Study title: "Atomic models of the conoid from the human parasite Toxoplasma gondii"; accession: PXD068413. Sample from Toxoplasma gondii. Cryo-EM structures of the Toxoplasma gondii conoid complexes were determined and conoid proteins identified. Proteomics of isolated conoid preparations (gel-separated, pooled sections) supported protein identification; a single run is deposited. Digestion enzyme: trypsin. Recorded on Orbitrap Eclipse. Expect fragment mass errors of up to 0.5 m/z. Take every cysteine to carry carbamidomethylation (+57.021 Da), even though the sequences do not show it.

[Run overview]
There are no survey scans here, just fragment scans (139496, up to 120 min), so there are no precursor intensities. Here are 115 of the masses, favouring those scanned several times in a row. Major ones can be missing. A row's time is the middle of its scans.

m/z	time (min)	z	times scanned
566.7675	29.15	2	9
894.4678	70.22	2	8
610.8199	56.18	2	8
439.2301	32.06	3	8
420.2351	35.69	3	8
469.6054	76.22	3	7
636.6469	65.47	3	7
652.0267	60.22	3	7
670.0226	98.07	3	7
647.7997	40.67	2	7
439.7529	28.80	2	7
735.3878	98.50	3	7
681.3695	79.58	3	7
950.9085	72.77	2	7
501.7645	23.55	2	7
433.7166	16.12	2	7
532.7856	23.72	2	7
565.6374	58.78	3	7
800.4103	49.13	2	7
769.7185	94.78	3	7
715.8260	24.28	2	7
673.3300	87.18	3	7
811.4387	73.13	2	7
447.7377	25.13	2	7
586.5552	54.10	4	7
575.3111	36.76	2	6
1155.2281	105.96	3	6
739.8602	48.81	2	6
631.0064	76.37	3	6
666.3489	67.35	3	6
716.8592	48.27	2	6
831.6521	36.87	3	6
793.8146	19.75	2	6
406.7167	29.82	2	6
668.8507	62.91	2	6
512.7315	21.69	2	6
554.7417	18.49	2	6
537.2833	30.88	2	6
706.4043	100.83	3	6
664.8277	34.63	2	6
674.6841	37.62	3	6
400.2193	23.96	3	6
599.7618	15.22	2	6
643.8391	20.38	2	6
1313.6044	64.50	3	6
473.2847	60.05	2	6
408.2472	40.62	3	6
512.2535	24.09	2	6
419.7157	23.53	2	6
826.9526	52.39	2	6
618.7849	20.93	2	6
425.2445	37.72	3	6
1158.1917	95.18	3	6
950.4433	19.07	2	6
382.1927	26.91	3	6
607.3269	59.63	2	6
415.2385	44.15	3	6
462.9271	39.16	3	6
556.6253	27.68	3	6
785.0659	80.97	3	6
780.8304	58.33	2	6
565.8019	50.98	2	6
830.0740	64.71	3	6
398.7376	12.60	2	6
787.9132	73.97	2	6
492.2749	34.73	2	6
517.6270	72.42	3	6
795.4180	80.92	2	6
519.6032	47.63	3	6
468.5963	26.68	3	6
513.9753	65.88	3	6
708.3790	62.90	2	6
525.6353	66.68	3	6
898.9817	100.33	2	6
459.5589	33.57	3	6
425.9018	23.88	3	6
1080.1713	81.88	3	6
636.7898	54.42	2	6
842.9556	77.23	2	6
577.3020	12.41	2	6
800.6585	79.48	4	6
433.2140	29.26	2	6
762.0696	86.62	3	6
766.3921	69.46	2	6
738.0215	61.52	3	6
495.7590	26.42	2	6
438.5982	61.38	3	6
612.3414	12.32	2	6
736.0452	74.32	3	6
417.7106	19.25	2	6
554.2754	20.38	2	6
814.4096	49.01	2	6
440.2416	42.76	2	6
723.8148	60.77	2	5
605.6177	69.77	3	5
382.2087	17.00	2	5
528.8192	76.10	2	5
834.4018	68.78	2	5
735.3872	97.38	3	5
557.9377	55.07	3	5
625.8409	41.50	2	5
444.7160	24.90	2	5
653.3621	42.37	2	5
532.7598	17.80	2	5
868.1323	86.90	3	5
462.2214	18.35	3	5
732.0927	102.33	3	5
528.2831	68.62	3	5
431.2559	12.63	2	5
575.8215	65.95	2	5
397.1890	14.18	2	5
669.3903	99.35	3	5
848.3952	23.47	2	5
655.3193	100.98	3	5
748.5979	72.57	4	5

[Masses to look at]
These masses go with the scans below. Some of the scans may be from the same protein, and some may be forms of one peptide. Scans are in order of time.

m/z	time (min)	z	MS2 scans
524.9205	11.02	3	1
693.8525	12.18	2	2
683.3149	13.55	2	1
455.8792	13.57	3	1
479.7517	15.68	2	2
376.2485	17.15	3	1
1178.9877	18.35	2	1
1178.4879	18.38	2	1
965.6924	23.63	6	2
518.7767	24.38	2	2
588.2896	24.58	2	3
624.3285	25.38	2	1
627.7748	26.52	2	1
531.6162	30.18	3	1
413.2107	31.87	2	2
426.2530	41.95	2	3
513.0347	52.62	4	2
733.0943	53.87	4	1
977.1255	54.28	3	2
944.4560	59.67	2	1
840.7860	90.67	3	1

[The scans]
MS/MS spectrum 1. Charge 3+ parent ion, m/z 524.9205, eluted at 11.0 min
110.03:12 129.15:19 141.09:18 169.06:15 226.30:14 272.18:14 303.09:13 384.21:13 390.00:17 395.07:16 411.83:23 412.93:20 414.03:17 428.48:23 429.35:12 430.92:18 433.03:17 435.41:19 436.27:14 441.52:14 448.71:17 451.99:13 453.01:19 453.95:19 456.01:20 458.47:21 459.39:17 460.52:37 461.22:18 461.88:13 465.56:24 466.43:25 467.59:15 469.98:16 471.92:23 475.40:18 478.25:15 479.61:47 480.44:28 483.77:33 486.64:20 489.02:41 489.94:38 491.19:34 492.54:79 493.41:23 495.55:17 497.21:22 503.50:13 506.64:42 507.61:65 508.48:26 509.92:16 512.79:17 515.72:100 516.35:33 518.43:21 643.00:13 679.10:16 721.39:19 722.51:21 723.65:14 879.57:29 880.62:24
Sequence: unidentified

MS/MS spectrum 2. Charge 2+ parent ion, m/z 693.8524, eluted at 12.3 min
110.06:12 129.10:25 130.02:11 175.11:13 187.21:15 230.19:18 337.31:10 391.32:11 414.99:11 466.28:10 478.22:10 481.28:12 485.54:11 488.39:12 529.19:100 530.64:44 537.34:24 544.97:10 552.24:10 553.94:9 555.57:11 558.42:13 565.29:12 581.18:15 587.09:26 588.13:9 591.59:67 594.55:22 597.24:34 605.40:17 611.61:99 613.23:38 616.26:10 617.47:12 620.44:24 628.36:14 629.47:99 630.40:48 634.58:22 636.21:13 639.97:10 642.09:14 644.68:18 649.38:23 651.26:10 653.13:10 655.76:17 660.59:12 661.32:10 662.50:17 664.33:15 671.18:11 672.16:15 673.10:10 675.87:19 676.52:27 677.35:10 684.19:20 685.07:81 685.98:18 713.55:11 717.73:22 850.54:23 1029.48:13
Sequence: TLGHQSSSGVQTGK
Estimated probability: 90%
From: Nodulation protein E (TGME49_293590, A0A125YFZ8)
Peak annotations: 110.06 is imm(H); 129.10 is y1-H2O; 187.21 is a2 or y2-NH3; 391.32 is b4-H2O; 537.34 is b5; 558.42 is y11++; 587.09 is y12++; 676.52 is y7; 677.35 is y7 M+1; 685.07 is parent-H2O++; 850.54 is y9

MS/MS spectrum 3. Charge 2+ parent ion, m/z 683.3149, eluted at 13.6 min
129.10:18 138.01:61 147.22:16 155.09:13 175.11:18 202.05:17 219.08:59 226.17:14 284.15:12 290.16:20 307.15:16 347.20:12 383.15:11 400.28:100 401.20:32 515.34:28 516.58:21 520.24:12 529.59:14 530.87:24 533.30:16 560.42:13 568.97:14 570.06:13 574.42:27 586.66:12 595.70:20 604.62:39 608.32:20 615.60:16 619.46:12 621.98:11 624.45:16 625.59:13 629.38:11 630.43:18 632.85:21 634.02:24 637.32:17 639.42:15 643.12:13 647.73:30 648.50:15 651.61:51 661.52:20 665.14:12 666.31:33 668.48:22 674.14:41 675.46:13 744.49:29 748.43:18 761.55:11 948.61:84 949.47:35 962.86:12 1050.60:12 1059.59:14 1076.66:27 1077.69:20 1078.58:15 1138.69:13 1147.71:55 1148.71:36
Sequence: AM[+15.9949]AQGFNDDPKR
Estimated probability: 99%
From: Nodulation protein E (TGME49_293590, A0A125YFZ8)
Peak annotations: 175.11 is y1; 219.08 is b2; 290.16 is b3; 400.28 is y3 or b4-H2O; 515.34 is y4; 574.42 is y10++; 630.43 is y5; 647.73 is y11++; 674.14 is parent-H2O++; 744.49 is y6; 948.61 is y8; 949.47 is y8 M+1; 1059.59 is y9-NH3; 1076.66 is y9; 1077.69 is y9 M+1; 1147.71 is y10; 1148.71 is y10 M+1

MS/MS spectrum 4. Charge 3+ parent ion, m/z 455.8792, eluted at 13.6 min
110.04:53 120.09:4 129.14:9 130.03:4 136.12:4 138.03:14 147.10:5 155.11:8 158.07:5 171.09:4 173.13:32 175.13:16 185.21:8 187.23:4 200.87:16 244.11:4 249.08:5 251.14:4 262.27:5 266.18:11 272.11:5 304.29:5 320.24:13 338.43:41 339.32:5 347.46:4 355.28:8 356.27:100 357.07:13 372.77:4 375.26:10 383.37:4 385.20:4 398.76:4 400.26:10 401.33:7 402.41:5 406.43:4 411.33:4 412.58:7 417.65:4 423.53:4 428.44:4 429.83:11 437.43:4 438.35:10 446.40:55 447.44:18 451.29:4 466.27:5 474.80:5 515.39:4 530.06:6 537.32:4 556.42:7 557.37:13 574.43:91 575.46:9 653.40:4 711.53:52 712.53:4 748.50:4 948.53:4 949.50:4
The same neutral mass as scan 3, at another charge and at about the same time. Shared peaks include scan 3's y1, y4, y8 and y10++.
Sequence: AM[+15.9949]AQGFNDDPKR
Estimated probability: 99%
From: Nodulation protein E (TGME49_293590, A0A125YFZ8)
Peak annotations: 110.04 is b2++; 120.09 is imm(F); 158.07 is y1-NH3; 175.13 is y1; 272.11 is b3-H2O; 372.77 is y6++; 400.26 is y3; 446.40 is y7++; 515.39 is y4; 574.43 is y10++; 948.53 is y8

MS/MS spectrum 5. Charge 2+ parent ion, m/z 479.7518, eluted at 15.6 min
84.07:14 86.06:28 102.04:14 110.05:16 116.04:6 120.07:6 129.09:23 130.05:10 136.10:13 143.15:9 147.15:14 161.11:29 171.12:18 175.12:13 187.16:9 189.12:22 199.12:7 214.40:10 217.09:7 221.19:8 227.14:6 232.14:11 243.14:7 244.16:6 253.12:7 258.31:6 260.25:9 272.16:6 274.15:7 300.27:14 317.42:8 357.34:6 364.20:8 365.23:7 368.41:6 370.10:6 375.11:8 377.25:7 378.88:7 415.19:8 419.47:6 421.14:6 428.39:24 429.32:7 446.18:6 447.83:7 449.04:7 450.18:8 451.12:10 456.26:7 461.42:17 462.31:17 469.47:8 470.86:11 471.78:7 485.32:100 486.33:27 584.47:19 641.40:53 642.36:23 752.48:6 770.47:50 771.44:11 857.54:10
Sequence: TSEGVGPVGR
Estimated probability: 99%
From: 2-C-methyl-D-erythritol 2,4-cyclodiphosphate synthase (TGME49_255690, S8F0G8)
Peak annotations: 161.11 is a2; 171.12 is b2-H2O; 175.12 is y1; 189.12 is b2; 232.14 is y2; 243.14 is y5++; 375.11 is b4; 428.39 is y4; 456.26 is b5-H2O; 470.86 is parent-H2O++; 485.32 is y5; 486.33 is y5 M+1; 584.47 is y6; 641.40 is y7; 642.36 is y7 M+1; 752.48 is y8-H2O; 770.47 is y8; 771.44 is y8 M+1; 857.54 is y9

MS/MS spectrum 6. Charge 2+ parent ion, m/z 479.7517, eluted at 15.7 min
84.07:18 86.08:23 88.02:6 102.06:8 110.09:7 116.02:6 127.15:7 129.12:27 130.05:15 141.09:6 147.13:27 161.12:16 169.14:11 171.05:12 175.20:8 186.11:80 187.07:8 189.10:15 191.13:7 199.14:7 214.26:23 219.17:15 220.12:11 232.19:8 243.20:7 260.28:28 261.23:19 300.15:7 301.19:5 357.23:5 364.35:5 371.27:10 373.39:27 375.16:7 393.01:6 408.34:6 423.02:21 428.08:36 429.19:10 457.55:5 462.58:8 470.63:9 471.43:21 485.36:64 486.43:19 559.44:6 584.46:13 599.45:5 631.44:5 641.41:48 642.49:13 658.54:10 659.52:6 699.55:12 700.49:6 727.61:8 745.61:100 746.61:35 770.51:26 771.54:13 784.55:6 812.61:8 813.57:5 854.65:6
Same precursor as scan 5 and at about the same time. The peaks in common include that scan's b4, y1, y2, y5, y5++, y6, y7 and y8.
Sequence: TSEGVGPVGR
Estimated probability: 99%
From: 2-C-methyl-D-erythritol 2,4-cyclodiphosphate synthase (TGME49_255690, S8F0G8)
Peak annotations: 161.12 is a2; 171.05 is b2-H2O; 175.20 is y1; 189.10 is b2; 214.26 is y2-H2O; 232.19 is y2; 243.20 is y5++; 300.15 is b3-H2O; 357.23 is b4-H2O; 375.16 is b4; 470.63 is parent-H2O++; 485.36 is y5; 486.43 is y5 M+1; 584.46 is y6; 641.41 is y7; 642.49 is y7 M+1; 770.51 is y8; 771.54 is y8 M+1; 784.55 is b9

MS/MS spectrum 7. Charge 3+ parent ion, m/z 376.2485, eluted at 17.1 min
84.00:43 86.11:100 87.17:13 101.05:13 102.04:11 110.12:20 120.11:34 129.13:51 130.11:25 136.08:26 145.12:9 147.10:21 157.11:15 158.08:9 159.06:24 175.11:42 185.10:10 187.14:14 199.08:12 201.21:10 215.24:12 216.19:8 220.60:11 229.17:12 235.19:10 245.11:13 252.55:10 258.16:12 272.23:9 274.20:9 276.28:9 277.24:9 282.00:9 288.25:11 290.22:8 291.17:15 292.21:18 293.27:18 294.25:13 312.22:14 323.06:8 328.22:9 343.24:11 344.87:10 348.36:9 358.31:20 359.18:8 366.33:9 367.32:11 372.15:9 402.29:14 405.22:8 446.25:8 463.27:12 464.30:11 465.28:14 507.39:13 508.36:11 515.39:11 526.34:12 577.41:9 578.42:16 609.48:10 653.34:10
Sequence: no peptide assigned

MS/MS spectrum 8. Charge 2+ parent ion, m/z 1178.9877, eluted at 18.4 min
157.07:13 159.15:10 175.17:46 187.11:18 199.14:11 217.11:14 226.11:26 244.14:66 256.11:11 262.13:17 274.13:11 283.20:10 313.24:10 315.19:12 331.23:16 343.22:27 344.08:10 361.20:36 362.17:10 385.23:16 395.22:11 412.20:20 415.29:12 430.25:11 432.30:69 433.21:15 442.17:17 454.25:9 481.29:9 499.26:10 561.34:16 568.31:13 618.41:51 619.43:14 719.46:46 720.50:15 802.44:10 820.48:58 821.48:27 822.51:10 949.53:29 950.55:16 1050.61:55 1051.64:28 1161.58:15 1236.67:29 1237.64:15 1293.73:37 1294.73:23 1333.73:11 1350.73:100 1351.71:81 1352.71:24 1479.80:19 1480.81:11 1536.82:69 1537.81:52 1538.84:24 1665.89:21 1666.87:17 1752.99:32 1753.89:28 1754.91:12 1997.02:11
Sequence: SSSVGGESEGEGGGETETTGEAGER selected as M+1
Estimated probability: 99%
From: 2-C-methyl-D-erythritol 2,4-cyclodiphosphate synthase (TGME49_255690, S8F0G8)
Peak annotations: 175.17 is b2 or y1; 244.14 is b3-H2O; 262.13 is b3; 343.22 is b4-H2O or y3-H2O; 361.20 is b4 or y3; 415.29 is y4-NH3; 432.30 is y4; 433.21 is y4 M+1; 561.34 is y5; 618.41 is y6; 619.43 is y6 M+1; 719.46 is y7; 720.50 is y7 M+1; 802.44 is b9-H2O; 820.48 is y8 or b9; 949.53 is y9; 950.55 is y9 M+1; 1050.61 is y10; 1051.64 is y10 M+1; 1161.58 is y11-H2O; 1236.67 is y12; 1237.64 is y12 M+1; 1293.73 is y13; 1294.73 is y13 M+1; 1333.73 is y14-NH3; 1350.73 is y14; 1351.71 is y14 M+1; 1479.80 is y15; 1480.81 is y15 M+1; 1536.82 is y16; 1537.81 is y16 M+1; 1665.89 is y17; 1666.87 is y17 M+1; 1752.99 is y18; 1753.89 is y18 M+1

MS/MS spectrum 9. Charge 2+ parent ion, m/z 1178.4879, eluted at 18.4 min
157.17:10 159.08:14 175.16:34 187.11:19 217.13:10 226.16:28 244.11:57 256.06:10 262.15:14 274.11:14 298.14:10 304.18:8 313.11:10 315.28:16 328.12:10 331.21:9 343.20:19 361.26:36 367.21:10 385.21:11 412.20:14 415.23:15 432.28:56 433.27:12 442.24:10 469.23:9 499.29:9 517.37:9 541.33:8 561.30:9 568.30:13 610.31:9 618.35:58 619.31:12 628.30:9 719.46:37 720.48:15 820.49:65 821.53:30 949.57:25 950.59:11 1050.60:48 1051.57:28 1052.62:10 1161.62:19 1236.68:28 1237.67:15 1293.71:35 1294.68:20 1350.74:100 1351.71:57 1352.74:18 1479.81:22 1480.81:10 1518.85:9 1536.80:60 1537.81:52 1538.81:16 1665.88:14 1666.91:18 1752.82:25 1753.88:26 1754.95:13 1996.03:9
Sequence: SSSVGGESEGEGGGETETTGEAGER
Estimated probability: 99%
From: 2-C-methyl-D-erythritol 2,4-cyclodiphosphate synthase (TGME49_255690, S8F0G8)
Peak annotations: 157.17 is b2-H2O; 175.16 is b2 or y1; 244.11 is b3-H2O; 262.15 is b3; 304.18 is y2; 343.20 is b4-H2O or y3-H2O; 361.26 is y3 or b4; 415.23 is y4-NH3; 432.28 is y4; 433.27 is y4 M+1; 561.30 is y5; 618.35 is y6; 619.31 is y6 M+1; 719.46 is y7; 720.48 is y7 M+1; 820.49 is y8 or b9; 949.57 is y9; 950.59 is y9 M+1; 1050.60 is y10; 1051.57 is y10 M+1; 1161.62 is y11-H2O; 1236.68 is y12; 1237.67 is y12 M+1; 1293.71 is y13; 1294.68 is y13 M+1; 1350.74 is y14; 1351.71 is y14 M+1; 1479.81 is y15; 1480.81 is y15 M+1; 1536.80 is y16; 1537.81 is y16 M+1; 1665.88 is y17; 1666.91 is y17 M+1; 1752.82 is y18; 1753.88 is y18 M+1; 1996.03 is y21 or b22

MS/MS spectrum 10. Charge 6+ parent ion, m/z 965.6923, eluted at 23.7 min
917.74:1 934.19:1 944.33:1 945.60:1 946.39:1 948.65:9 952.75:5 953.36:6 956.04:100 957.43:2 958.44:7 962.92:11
Sequence: none found

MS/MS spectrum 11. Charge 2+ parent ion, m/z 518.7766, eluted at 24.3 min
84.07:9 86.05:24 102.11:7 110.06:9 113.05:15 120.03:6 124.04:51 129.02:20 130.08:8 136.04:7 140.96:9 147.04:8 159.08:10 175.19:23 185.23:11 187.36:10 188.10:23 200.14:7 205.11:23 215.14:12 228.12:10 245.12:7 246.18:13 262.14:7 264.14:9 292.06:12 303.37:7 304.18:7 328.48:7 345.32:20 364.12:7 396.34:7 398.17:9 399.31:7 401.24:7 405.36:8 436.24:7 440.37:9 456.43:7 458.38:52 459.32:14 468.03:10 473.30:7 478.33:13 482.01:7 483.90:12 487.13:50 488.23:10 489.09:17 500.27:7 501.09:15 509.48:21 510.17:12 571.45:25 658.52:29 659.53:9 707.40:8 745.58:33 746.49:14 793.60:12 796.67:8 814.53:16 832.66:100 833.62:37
Sequence: GM[+15.9949]SSSLLVAR
Estimated probability: 50%
Runners-up: GM[+15.9949]SSSILVAR, probability 50%
The I/L forms fit the peaks equally well.
From: 2-C-methyl-D-erythritol 2,4-cyclodiphosphate synthase (TGME49_255690, S8F0G8)
Peak annotations under the best match: 86.05 is imm(L/I); 175.19 is y1; 205.11 is b2; 228.12 is y2-H2O; 246.18 is y2; 264.14 is a3; 292.06 is b3; 345.32 is y3; 440.37 is y4-H2O; 458.38 is y4; 459.32 is y4 M+1; 571.45 is y5; 658.52 is y6; 659.53 is y6 M+1; 745.58 is y7; 746.49 is y7 M+1; 814.53 is y8-H2O; 832.66 is y8; 833.62 is y8 M+1

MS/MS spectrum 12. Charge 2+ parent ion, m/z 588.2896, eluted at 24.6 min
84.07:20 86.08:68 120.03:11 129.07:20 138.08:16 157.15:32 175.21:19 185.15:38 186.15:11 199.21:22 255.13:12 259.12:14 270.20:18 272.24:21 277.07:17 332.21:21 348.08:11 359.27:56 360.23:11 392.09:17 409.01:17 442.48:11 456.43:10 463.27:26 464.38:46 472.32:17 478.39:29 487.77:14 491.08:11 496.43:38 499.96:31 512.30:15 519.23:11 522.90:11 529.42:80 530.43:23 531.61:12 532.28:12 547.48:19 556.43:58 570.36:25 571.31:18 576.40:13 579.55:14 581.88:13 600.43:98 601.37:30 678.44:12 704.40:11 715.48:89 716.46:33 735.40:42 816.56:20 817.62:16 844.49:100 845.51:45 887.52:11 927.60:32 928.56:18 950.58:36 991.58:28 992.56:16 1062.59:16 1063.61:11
Sequence: LAM[+15.9949]EDAGLSPR
Estimated probability: 99%
From: Nodulation protein E (TGME49_293590, A0A125YFZ8)
Peak annotations: 157.15 is a2; 175.21 is y1; 185.15 is b2; 272.24 is y2; 332.21 is b3; 359.27 is y3; 360.23 is y3 M+1; 472.32 is y4; 496.43 is y9++; 512.30 is y5-NH3; 529.42 is y5; 530.43 is y5 M+1; 576.40 is b5; 579.55 is parent-H2O++; 600.43 is y6; 601.37 is y6 M+1; 704.40 is b7; 715.48 is y7; 716.46 is y7 M+1; 844.49 is y8; 845.51 is y8 M+1; 991.58 is y9; 992.56 is y9 M+1; 1062.59 is y10; 1063.61 is y10 M+1

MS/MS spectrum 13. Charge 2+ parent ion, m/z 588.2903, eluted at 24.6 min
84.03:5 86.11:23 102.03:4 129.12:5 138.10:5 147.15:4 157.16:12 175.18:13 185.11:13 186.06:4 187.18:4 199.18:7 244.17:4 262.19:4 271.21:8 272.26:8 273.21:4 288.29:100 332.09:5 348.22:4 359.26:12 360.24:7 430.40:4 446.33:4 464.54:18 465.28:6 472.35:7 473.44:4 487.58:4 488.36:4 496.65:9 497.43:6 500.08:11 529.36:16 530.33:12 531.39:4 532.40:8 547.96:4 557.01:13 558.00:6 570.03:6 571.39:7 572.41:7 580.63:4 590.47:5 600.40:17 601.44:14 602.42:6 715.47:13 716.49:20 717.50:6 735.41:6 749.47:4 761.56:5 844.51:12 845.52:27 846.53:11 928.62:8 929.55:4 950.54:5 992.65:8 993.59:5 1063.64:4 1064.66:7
The same precursor as scan 12 and at about the same time. Shared peaks include that scan's y1, y2, y3, y4, y5, y6, y7 and y8.
Sequence: LAM[+15.9949]EDAGLSPR
Estimated probability: 99%
From: Nodulation protein E (TGME49_293590, A0A125YFZ8)
Peak annotations: 157.16 is a2 or y1-H2O; 175.18 is y1; 185.11 is b2; 272.26 is y2; 332.09 is b3; 359.26 is y3; 472.35 is y4; 529.36 is y5; 600.40 is y6; 715.47 is y7; 844.51 is y8

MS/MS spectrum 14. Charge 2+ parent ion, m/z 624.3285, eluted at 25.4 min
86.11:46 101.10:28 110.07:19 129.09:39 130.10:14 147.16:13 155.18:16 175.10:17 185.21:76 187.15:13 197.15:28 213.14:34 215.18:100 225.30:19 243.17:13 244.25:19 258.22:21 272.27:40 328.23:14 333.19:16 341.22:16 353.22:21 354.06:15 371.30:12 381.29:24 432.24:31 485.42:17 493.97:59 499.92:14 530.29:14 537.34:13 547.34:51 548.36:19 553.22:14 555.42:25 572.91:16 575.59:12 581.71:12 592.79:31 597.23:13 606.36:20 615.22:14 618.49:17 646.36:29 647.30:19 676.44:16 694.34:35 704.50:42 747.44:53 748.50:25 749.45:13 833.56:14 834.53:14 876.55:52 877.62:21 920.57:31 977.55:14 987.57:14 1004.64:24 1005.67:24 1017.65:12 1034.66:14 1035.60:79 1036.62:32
Sequence: LVDSEGTNVSVK
Estimated probability: 99%
From: K Homology domain-containing protein (TGME49_271250, S8F1K3)
Peak annotations: 147.16 is y1; 185.21 is a2; 213.14 is b2; 328.23 is b3; 333.19 is y3; 432.24 is y4; 704.50 is y7; 833.56 is y8; 920.57 is y9; 1035.60 is y10; 1036.62 is y10 M+1

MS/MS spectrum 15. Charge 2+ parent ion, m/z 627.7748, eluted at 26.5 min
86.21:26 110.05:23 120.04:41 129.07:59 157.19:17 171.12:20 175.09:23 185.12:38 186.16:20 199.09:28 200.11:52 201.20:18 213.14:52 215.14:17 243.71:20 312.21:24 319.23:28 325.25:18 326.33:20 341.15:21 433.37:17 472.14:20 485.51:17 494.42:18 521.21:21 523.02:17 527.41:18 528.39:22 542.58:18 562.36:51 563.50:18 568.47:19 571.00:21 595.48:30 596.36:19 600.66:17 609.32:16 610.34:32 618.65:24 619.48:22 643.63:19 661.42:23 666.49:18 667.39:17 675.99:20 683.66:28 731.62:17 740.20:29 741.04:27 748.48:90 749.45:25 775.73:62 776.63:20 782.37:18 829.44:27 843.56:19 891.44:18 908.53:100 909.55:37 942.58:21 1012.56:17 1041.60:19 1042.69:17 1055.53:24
Sequence: AGAFCSVEEER
Estimated probability: 99%
From: Uncharacterized protein (TGME49_281610, S8F6N0)
Peak annotations: 120.04 is imm(F); 129.07 is b2; 157.19 is y1-H2O; 175.09 is y1; 200.11 is b3; 319.23 is a4; 433.37 is y3; 528.39 is y8++; 562.36 is y4; 563.50 is y4 M+1; 661.42 is y5; 748.48 is y6; 749.45 is y6 M+1; 891.44 is y7-NH3; 908.53 is y7; 909.55 is y7 M+1; 1055.53 is y8

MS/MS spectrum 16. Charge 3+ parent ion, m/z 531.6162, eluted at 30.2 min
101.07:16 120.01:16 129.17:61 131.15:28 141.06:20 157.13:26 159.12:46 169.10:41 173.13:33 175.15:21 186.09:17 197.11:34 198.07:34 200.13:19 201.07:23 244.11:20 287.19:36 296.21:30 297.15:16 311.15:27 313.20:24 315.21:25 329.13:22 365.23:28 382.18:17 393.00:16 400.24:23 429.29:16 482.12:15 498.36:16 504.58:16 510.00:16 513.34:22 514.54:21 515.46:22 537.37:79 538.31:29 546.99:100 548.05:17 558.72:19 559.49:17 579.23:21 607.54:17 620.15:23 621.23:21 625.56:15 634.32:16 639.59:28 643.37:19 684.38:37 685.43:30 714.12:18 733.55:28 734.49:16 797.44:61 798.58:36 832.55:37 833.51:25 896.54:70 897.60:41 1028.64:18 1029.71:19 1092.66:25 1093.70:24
Sequence: unassigned

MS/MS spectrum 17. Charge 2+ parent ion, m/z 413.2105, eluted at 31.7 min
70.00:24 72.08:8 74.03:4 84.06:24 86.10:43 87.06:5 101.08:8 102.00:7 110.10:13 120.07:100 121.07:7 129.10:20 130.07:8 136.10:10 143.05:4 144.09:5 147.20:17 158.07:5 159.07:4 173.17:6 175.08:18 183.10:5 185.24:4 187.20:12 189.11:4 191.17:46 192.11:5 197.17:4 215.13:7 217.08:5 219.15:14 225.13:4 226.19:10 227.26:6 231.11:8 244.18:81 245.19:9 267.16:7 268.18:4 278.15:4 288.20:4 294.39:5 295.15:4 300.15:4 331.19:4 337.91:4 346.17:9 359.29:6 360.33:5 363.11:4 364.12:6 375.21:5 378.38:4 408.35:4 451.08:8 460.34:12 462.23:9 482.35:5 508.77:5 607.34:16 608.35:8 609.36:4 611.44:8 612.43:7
Sequence: AFFTDPK
Estimated probability: 98%
From: Nodulation protein E (TGME49_293590, A0A125YFZ8)
Peak annotations: 70.00 is imm(P); 120.07 is imm(F); 129.10 is y1-H2O; 147.20 is y1; 191.17 is a2; 219.15 is b2; 226.19 is y2-H2O; 244.18 is y2; 359.29 is y3; 460.34 is y4; 607.34 is y5; 608.35 is y5 M+1

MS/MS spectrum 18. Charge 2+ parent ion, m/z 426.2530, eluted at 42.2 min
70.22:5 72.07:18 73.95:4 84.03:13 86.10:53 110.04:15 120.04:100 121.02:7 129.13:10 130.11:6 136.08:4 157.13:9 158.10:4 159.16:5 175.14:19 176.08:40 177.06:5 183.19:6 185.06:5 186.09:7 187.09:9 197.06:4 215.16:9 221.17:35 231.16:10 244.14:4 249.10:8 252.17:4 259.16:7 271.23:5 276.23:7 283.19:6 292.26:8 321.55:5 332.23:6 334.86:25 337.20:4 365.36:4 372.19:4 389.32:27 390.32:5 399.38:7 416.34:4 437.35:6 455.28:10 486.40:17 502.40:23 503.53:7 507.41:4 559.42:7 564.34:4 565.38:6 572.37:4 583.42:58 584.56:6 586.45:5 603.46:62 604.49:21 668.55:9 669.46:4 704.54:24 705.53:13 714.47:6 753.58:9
Sequence: FTTLLTR
Estimated probability: 99%
From: 2-C-methyl-D-erythritol 2,4-cyclodiphosphate synthase (TGME49_255690, S8F0G8)
Peak annotations: 86.10 is imm(L/I); 157.13 is y1-H2O; 175.14 is y1; 221.17 is a2; 231.16 is b2-H2O; 249.10 is b2; 259.16 is y2-NH3; 276.23 is y2; 332.23 is b3-H2O; 389.32 is y3; 390.32 is y3 M+1; 502.40 is y4; 503.53 is y4 M+1; 586.45 is y5-NH3; 603.46 is y5; 604.49 is y5 M+1; 704.54 is y6; 705.53 is y6 M+1

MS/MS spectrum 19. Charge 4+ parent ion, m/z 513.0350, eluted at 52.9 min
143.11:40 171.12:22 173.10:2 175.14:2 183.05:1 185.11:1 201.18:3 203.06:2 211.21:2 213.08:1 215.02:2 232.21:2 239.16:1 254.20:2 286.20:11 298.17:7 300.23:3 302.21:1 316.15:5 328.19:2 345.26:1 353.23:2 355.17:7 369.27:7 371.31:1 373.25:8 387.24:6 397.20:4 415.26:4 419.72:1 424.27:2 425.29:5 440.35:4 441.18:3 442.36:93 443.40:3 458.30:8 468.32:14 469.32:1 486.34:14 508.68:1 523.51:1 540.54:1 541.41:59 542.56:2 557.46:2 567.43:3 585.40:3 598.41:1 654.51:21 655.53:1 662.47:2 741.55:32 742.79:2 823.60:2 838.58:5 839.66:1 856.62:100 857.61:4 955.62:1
Sequence: none found

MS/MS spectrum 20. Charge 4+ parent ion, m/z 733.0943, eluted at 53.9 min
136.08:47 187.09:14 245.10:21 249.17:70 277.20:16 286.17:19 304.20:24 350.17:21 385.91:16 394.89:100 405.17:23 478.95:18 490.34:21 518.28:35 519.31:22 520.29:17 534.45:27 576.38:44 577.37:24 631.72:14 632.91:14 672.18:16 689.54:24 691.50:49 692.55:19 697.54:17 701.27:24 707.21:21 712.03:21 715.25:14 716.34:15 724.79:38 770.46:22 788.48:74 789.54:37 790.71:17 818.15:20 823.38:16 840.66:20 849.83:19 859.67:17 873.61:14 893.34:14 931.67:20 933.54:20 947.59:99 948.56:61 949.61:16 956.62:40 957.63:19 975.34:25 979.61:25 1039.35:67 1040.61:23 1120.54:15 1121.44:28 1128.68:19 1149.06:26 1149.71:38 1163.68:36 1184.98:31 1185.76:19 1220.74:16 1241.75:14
Sequence: IYGEVAGYGASCDAHHITAPAPDGSGLSR
Estimated probability: 99%
From: Nodulation protein E (TGME49_293590, A0A125YFZ8)
Peak annotations: 136.08 is imm(Y); 249.17 is a2; 277.20 is b2; 394.89 is y8++; 478.95 is y10++; 576.38 is y6; 691.50 is y7; 692.55 is y7 M+1; 770.46 is y8-H2O; 788.48 is y8; 789.54 is y8 M+1; 823.38 is y25+++; 859.67 is y9; 931.67 is y18++; 956.62 is y10; 957.63 is y10 M+1; 975.34 is y19++; 1039.35 is y21++; 1040.61 is a11; 1128.68 is y12; 1149.06 is y23++; 1184.98 is y24++; 1241.75 is y13

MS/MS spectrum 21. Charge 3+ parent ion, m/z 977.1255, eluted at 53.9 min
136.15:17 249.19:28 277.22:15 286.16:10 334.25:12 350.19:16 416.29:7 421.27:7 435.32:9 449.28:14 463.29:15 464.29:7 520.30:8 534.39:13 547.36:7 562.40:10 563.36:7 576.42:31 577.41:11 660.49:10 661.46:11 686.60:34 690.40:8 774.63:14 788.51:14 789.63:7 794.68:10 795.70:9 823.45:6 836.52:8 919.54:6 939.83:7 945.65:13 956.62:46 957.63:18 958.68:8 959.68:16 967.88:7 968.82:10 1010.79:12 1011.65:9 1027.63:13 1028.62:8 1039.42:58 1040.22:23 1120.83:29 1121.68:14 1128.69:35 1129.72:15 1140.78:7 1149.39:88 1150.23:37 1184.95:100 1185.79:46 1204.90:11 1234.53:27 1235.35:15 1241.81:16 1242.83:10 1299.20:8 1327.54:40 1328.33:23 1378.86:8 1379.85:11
Same neutral mass as scan 20, in a different charge state and at about the same time. Shared peaks include scan 20's y8, y10, y12, y13, y21++, y23++, y24++ and y25+++.
Sequence: IYGEVAGYGASCDAHHITAPAPDGSGLSR
Estimated probability: 99%
From: Nodulation protein E (TGME49_293590, A0A125YFZ8)
Peak annotations: 136.15 is imm(Y); 249.19 is a2; 277.22 is b2; 334.25 is b3; 435.32 is a4; 463.29 is b4; 534.39 is a5; 562.40 is b5; 576.42 is y6; 577.41 is y6 M+1; 690.40 is b7; 788.51 is y8; 789.63 is y8 M+1; 823.45 is y25+++; 919.54 is b28+++; 939.83 is y28+++; 956.62 is y10; 957.63 is y10 M+1; 1010.79 is y20++; 1027.63 is y11; 1028.62 is y11 M+1; 1039.42 is y21++; 1120.83 is y22++; 1128.69 is y12; 1129.72 is y12 M+1; 1149.39 is y23++; 1184.95 is y24++; 1234.53 is y25++; 1241.81 is y13; 1242.83 is y13 M+1; 1327.54 is y27++; 1378.86 is y14

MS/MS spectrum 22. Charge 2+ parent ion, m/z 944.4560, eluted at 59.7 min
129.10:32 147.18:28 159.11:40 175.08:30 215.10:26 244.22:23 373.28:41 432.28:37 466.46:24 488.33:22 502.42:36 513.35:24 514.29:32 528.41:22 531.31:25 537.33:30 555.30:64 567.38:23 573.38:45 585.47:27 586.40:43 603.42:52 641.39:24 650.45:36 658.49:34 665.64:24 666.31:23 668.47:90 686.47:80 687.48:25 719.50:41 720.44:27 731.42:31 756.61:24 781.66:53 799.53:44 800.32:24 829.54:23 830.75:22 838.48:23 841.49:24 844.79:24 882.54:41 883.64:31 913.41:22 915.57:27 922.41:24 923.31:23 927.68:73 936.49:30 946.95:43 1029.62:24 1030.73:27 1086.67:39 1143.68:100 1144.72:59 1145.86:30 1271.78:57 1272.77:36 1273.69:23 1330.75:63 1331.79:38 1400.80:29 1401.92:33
Sequence: LTGSEEQGGFYSTVASVR
Estimated probability: 99%
From: K Homology domain-containing protein (TGME49_271250, S8F1K3)
Peak annotations: 175.08 is y1; 215.10 is b2; 244.22 is a3; 432.28 is y4; 488.33 is b5; 513.35 is y5-H2O; 531.31 is y5; 719.50 is y7; 756.61 is y14-H2O++; 841.49 is b9-H2O; 882.54 is y8; 1029.62 is y9; 1086.67 is y10; 1143.68 is y11; 1144.72 is y11 M+1; 1271.78 is y12; 1272.77 is y12 M+1; 1400.80 is y13

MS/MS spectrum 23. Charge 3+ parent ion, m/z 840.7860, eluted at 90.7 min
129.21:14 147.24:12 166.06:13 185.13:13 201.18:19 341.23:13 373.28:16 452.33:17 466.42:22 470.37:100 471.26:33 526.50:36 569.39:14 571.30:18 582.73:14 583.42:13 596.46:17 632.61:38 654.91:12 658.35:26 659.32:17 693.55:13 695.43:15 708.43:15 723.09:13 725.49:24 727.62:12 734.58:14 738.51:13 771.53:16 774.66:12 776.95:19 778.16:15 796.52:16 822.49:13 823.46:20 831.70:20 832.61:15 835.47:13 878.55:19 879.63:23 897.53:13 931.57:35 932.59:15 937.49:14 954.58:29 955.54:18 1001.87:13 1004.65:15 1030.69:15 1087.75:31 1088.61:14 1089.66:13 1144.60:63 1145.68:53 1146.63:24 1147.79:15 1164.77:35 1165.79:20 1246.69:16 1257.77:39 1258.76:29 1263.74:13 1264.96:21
Sequence: VTANPLEATGPLVIGGVCISTPPEK
Estimated probability: 99%
From: 2-C-methyl-D-erythritol 2,4-cyclodiphosphate synthase (TGME49_255690, S8F0G8)
Peak annotations: 129.21 is y1-H2O; 147.24 is y1; 201.18 is b2; 373.28 is y3; 452.33 is y4-H2O; 466.42 is y8++ or b5-NH3; 470.37 is y4; 471.26 is y4 M+1; 526.50 is b11++; 571.30 is y5; 596.46 is b6; 632.61 is b13++; 658.35 is y6; 708.43 is b7-NH3 or b15-H2O++; 725.49 is b7; 771.53 is y7; 796.52 is b8; 879.63 is b9-H2O; 897.53 is b9; 931.57 is y8; 932.59 is y8 M+1; 954.58 is b10; 955.54 is b10 M+1; 1030.69 is y9; 1087.75 is y10; 1088.61 is y10 M+1; 1144.60 is y11; 1145.68 is y11 M+1; 1164.77 is b12; 1165.79 is b12 M+1; 1257.77 is y12; 1258.76 is y12 M+1; 1263.74 is b13

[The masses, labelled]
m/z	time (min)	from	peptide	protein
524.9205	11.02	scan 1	unknown	-
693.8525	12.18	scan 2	TLGHQSSSGVQTGK	Nodulation protein E (A0A125YFZ8)
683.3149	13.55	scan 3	AM[+15.9949]AQGFNDDPKR	Nodulation protein E (A0A125YFZ8)
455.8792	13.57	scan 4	AM[+15.9949]AQGFNDDPKR	Nodulation protein E (A0A125YFZ8)
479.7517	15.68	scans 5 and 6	TSEGVGPVGR	2-C-methyl-D-erythritol 2,4-cyclodiphosphate synthase (S8F0G8)
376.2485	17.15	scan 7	unknown	-
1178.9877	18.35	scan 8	SSSVGGESEGEGGGETETTGEAGER selected as M+1	2-C-methyl-D-erythritol 2,4-cyclodiphosphate synthase (S8F0G8)
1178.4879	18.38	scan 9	SSSVGGESEGEGGGETETTGEAGER	2-C-methyl-D-erythritol 2,4-cyclodiphosphate synthase (S8F0G8)
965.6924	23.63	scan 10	unknown	-
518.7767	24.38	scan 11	GM[+15.9949]SSSLLVAR (I or L uncertain)	2-C-methyl-D-erythritol 2,4-cyclodiphosphate synthase (S8F0G8)
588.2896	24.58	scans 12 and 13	LAM[+15.9949]EDAGLSPR	Nodulation protein E (A0A125YFZ8)
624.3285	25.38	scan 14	LVDSEGTNVSVK	K Homology domain-containing protein (S8F1K3)
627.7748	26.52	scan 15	AGAFCSVEEER	Uncharacterized protein (S8F6N0)
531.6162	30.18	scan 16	unknown	-
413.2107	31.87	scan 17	AFFTDPK	Nodulation protein E (A0A125YFZ8)
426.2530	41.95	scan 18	FTTLLTR	2-C-methyl-D-erythritol 2,4-cyclodiphosphate synthase (S8F0G8)
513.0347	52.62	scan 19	unknown	-
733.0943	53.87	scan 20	IYGEVAGYGASCDAHHITAPAPDGSGLSR	Nodulation protein E (A0A125YFZ8)
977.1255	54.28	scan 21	IYGEVAGYGASCDAHHITAPAPDGSGLSR	Nodulation protein E (A0A125YFZ8)
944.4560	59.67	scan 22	LTGSEEQGGFYSTVASVR	K Homology domain-containing protein (S8F1K3)
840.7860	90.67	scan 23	VTANPLEATGPLVIGGVCISTPPEK	2-C-methyl-D-erythritol 2,4-cyclodiphosphate synthase (S8F0G8)

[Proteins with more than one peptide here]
- Scans 2, 3, 4, 12, 13, 17, 20 and 21: 5 peptides of Nodulation protein E (TGME49_293590, A0A125YFZ8). These scans cover residues 97-110, 187-193, 211-221, 337-348 and 385-413 of its 551 residues.
- Scans 5, 6, 8, 9, 11, 18 and 23: 5 peptides of 2-C-methyl-D-erythritol 2,4-cyclodiphosphate synthase (TGME49_255690, S8F0G8). These scans cover residues 199-223, 238-262, 285-291, 412-421 and 478-487 of its 529 residues.
- Scans 14 and 22: 2 peptides of K Homology domain-containing protein (TGME49_271250, S8F1K3). These scans cover residues 316-327 and 399-416 of its 418 residues.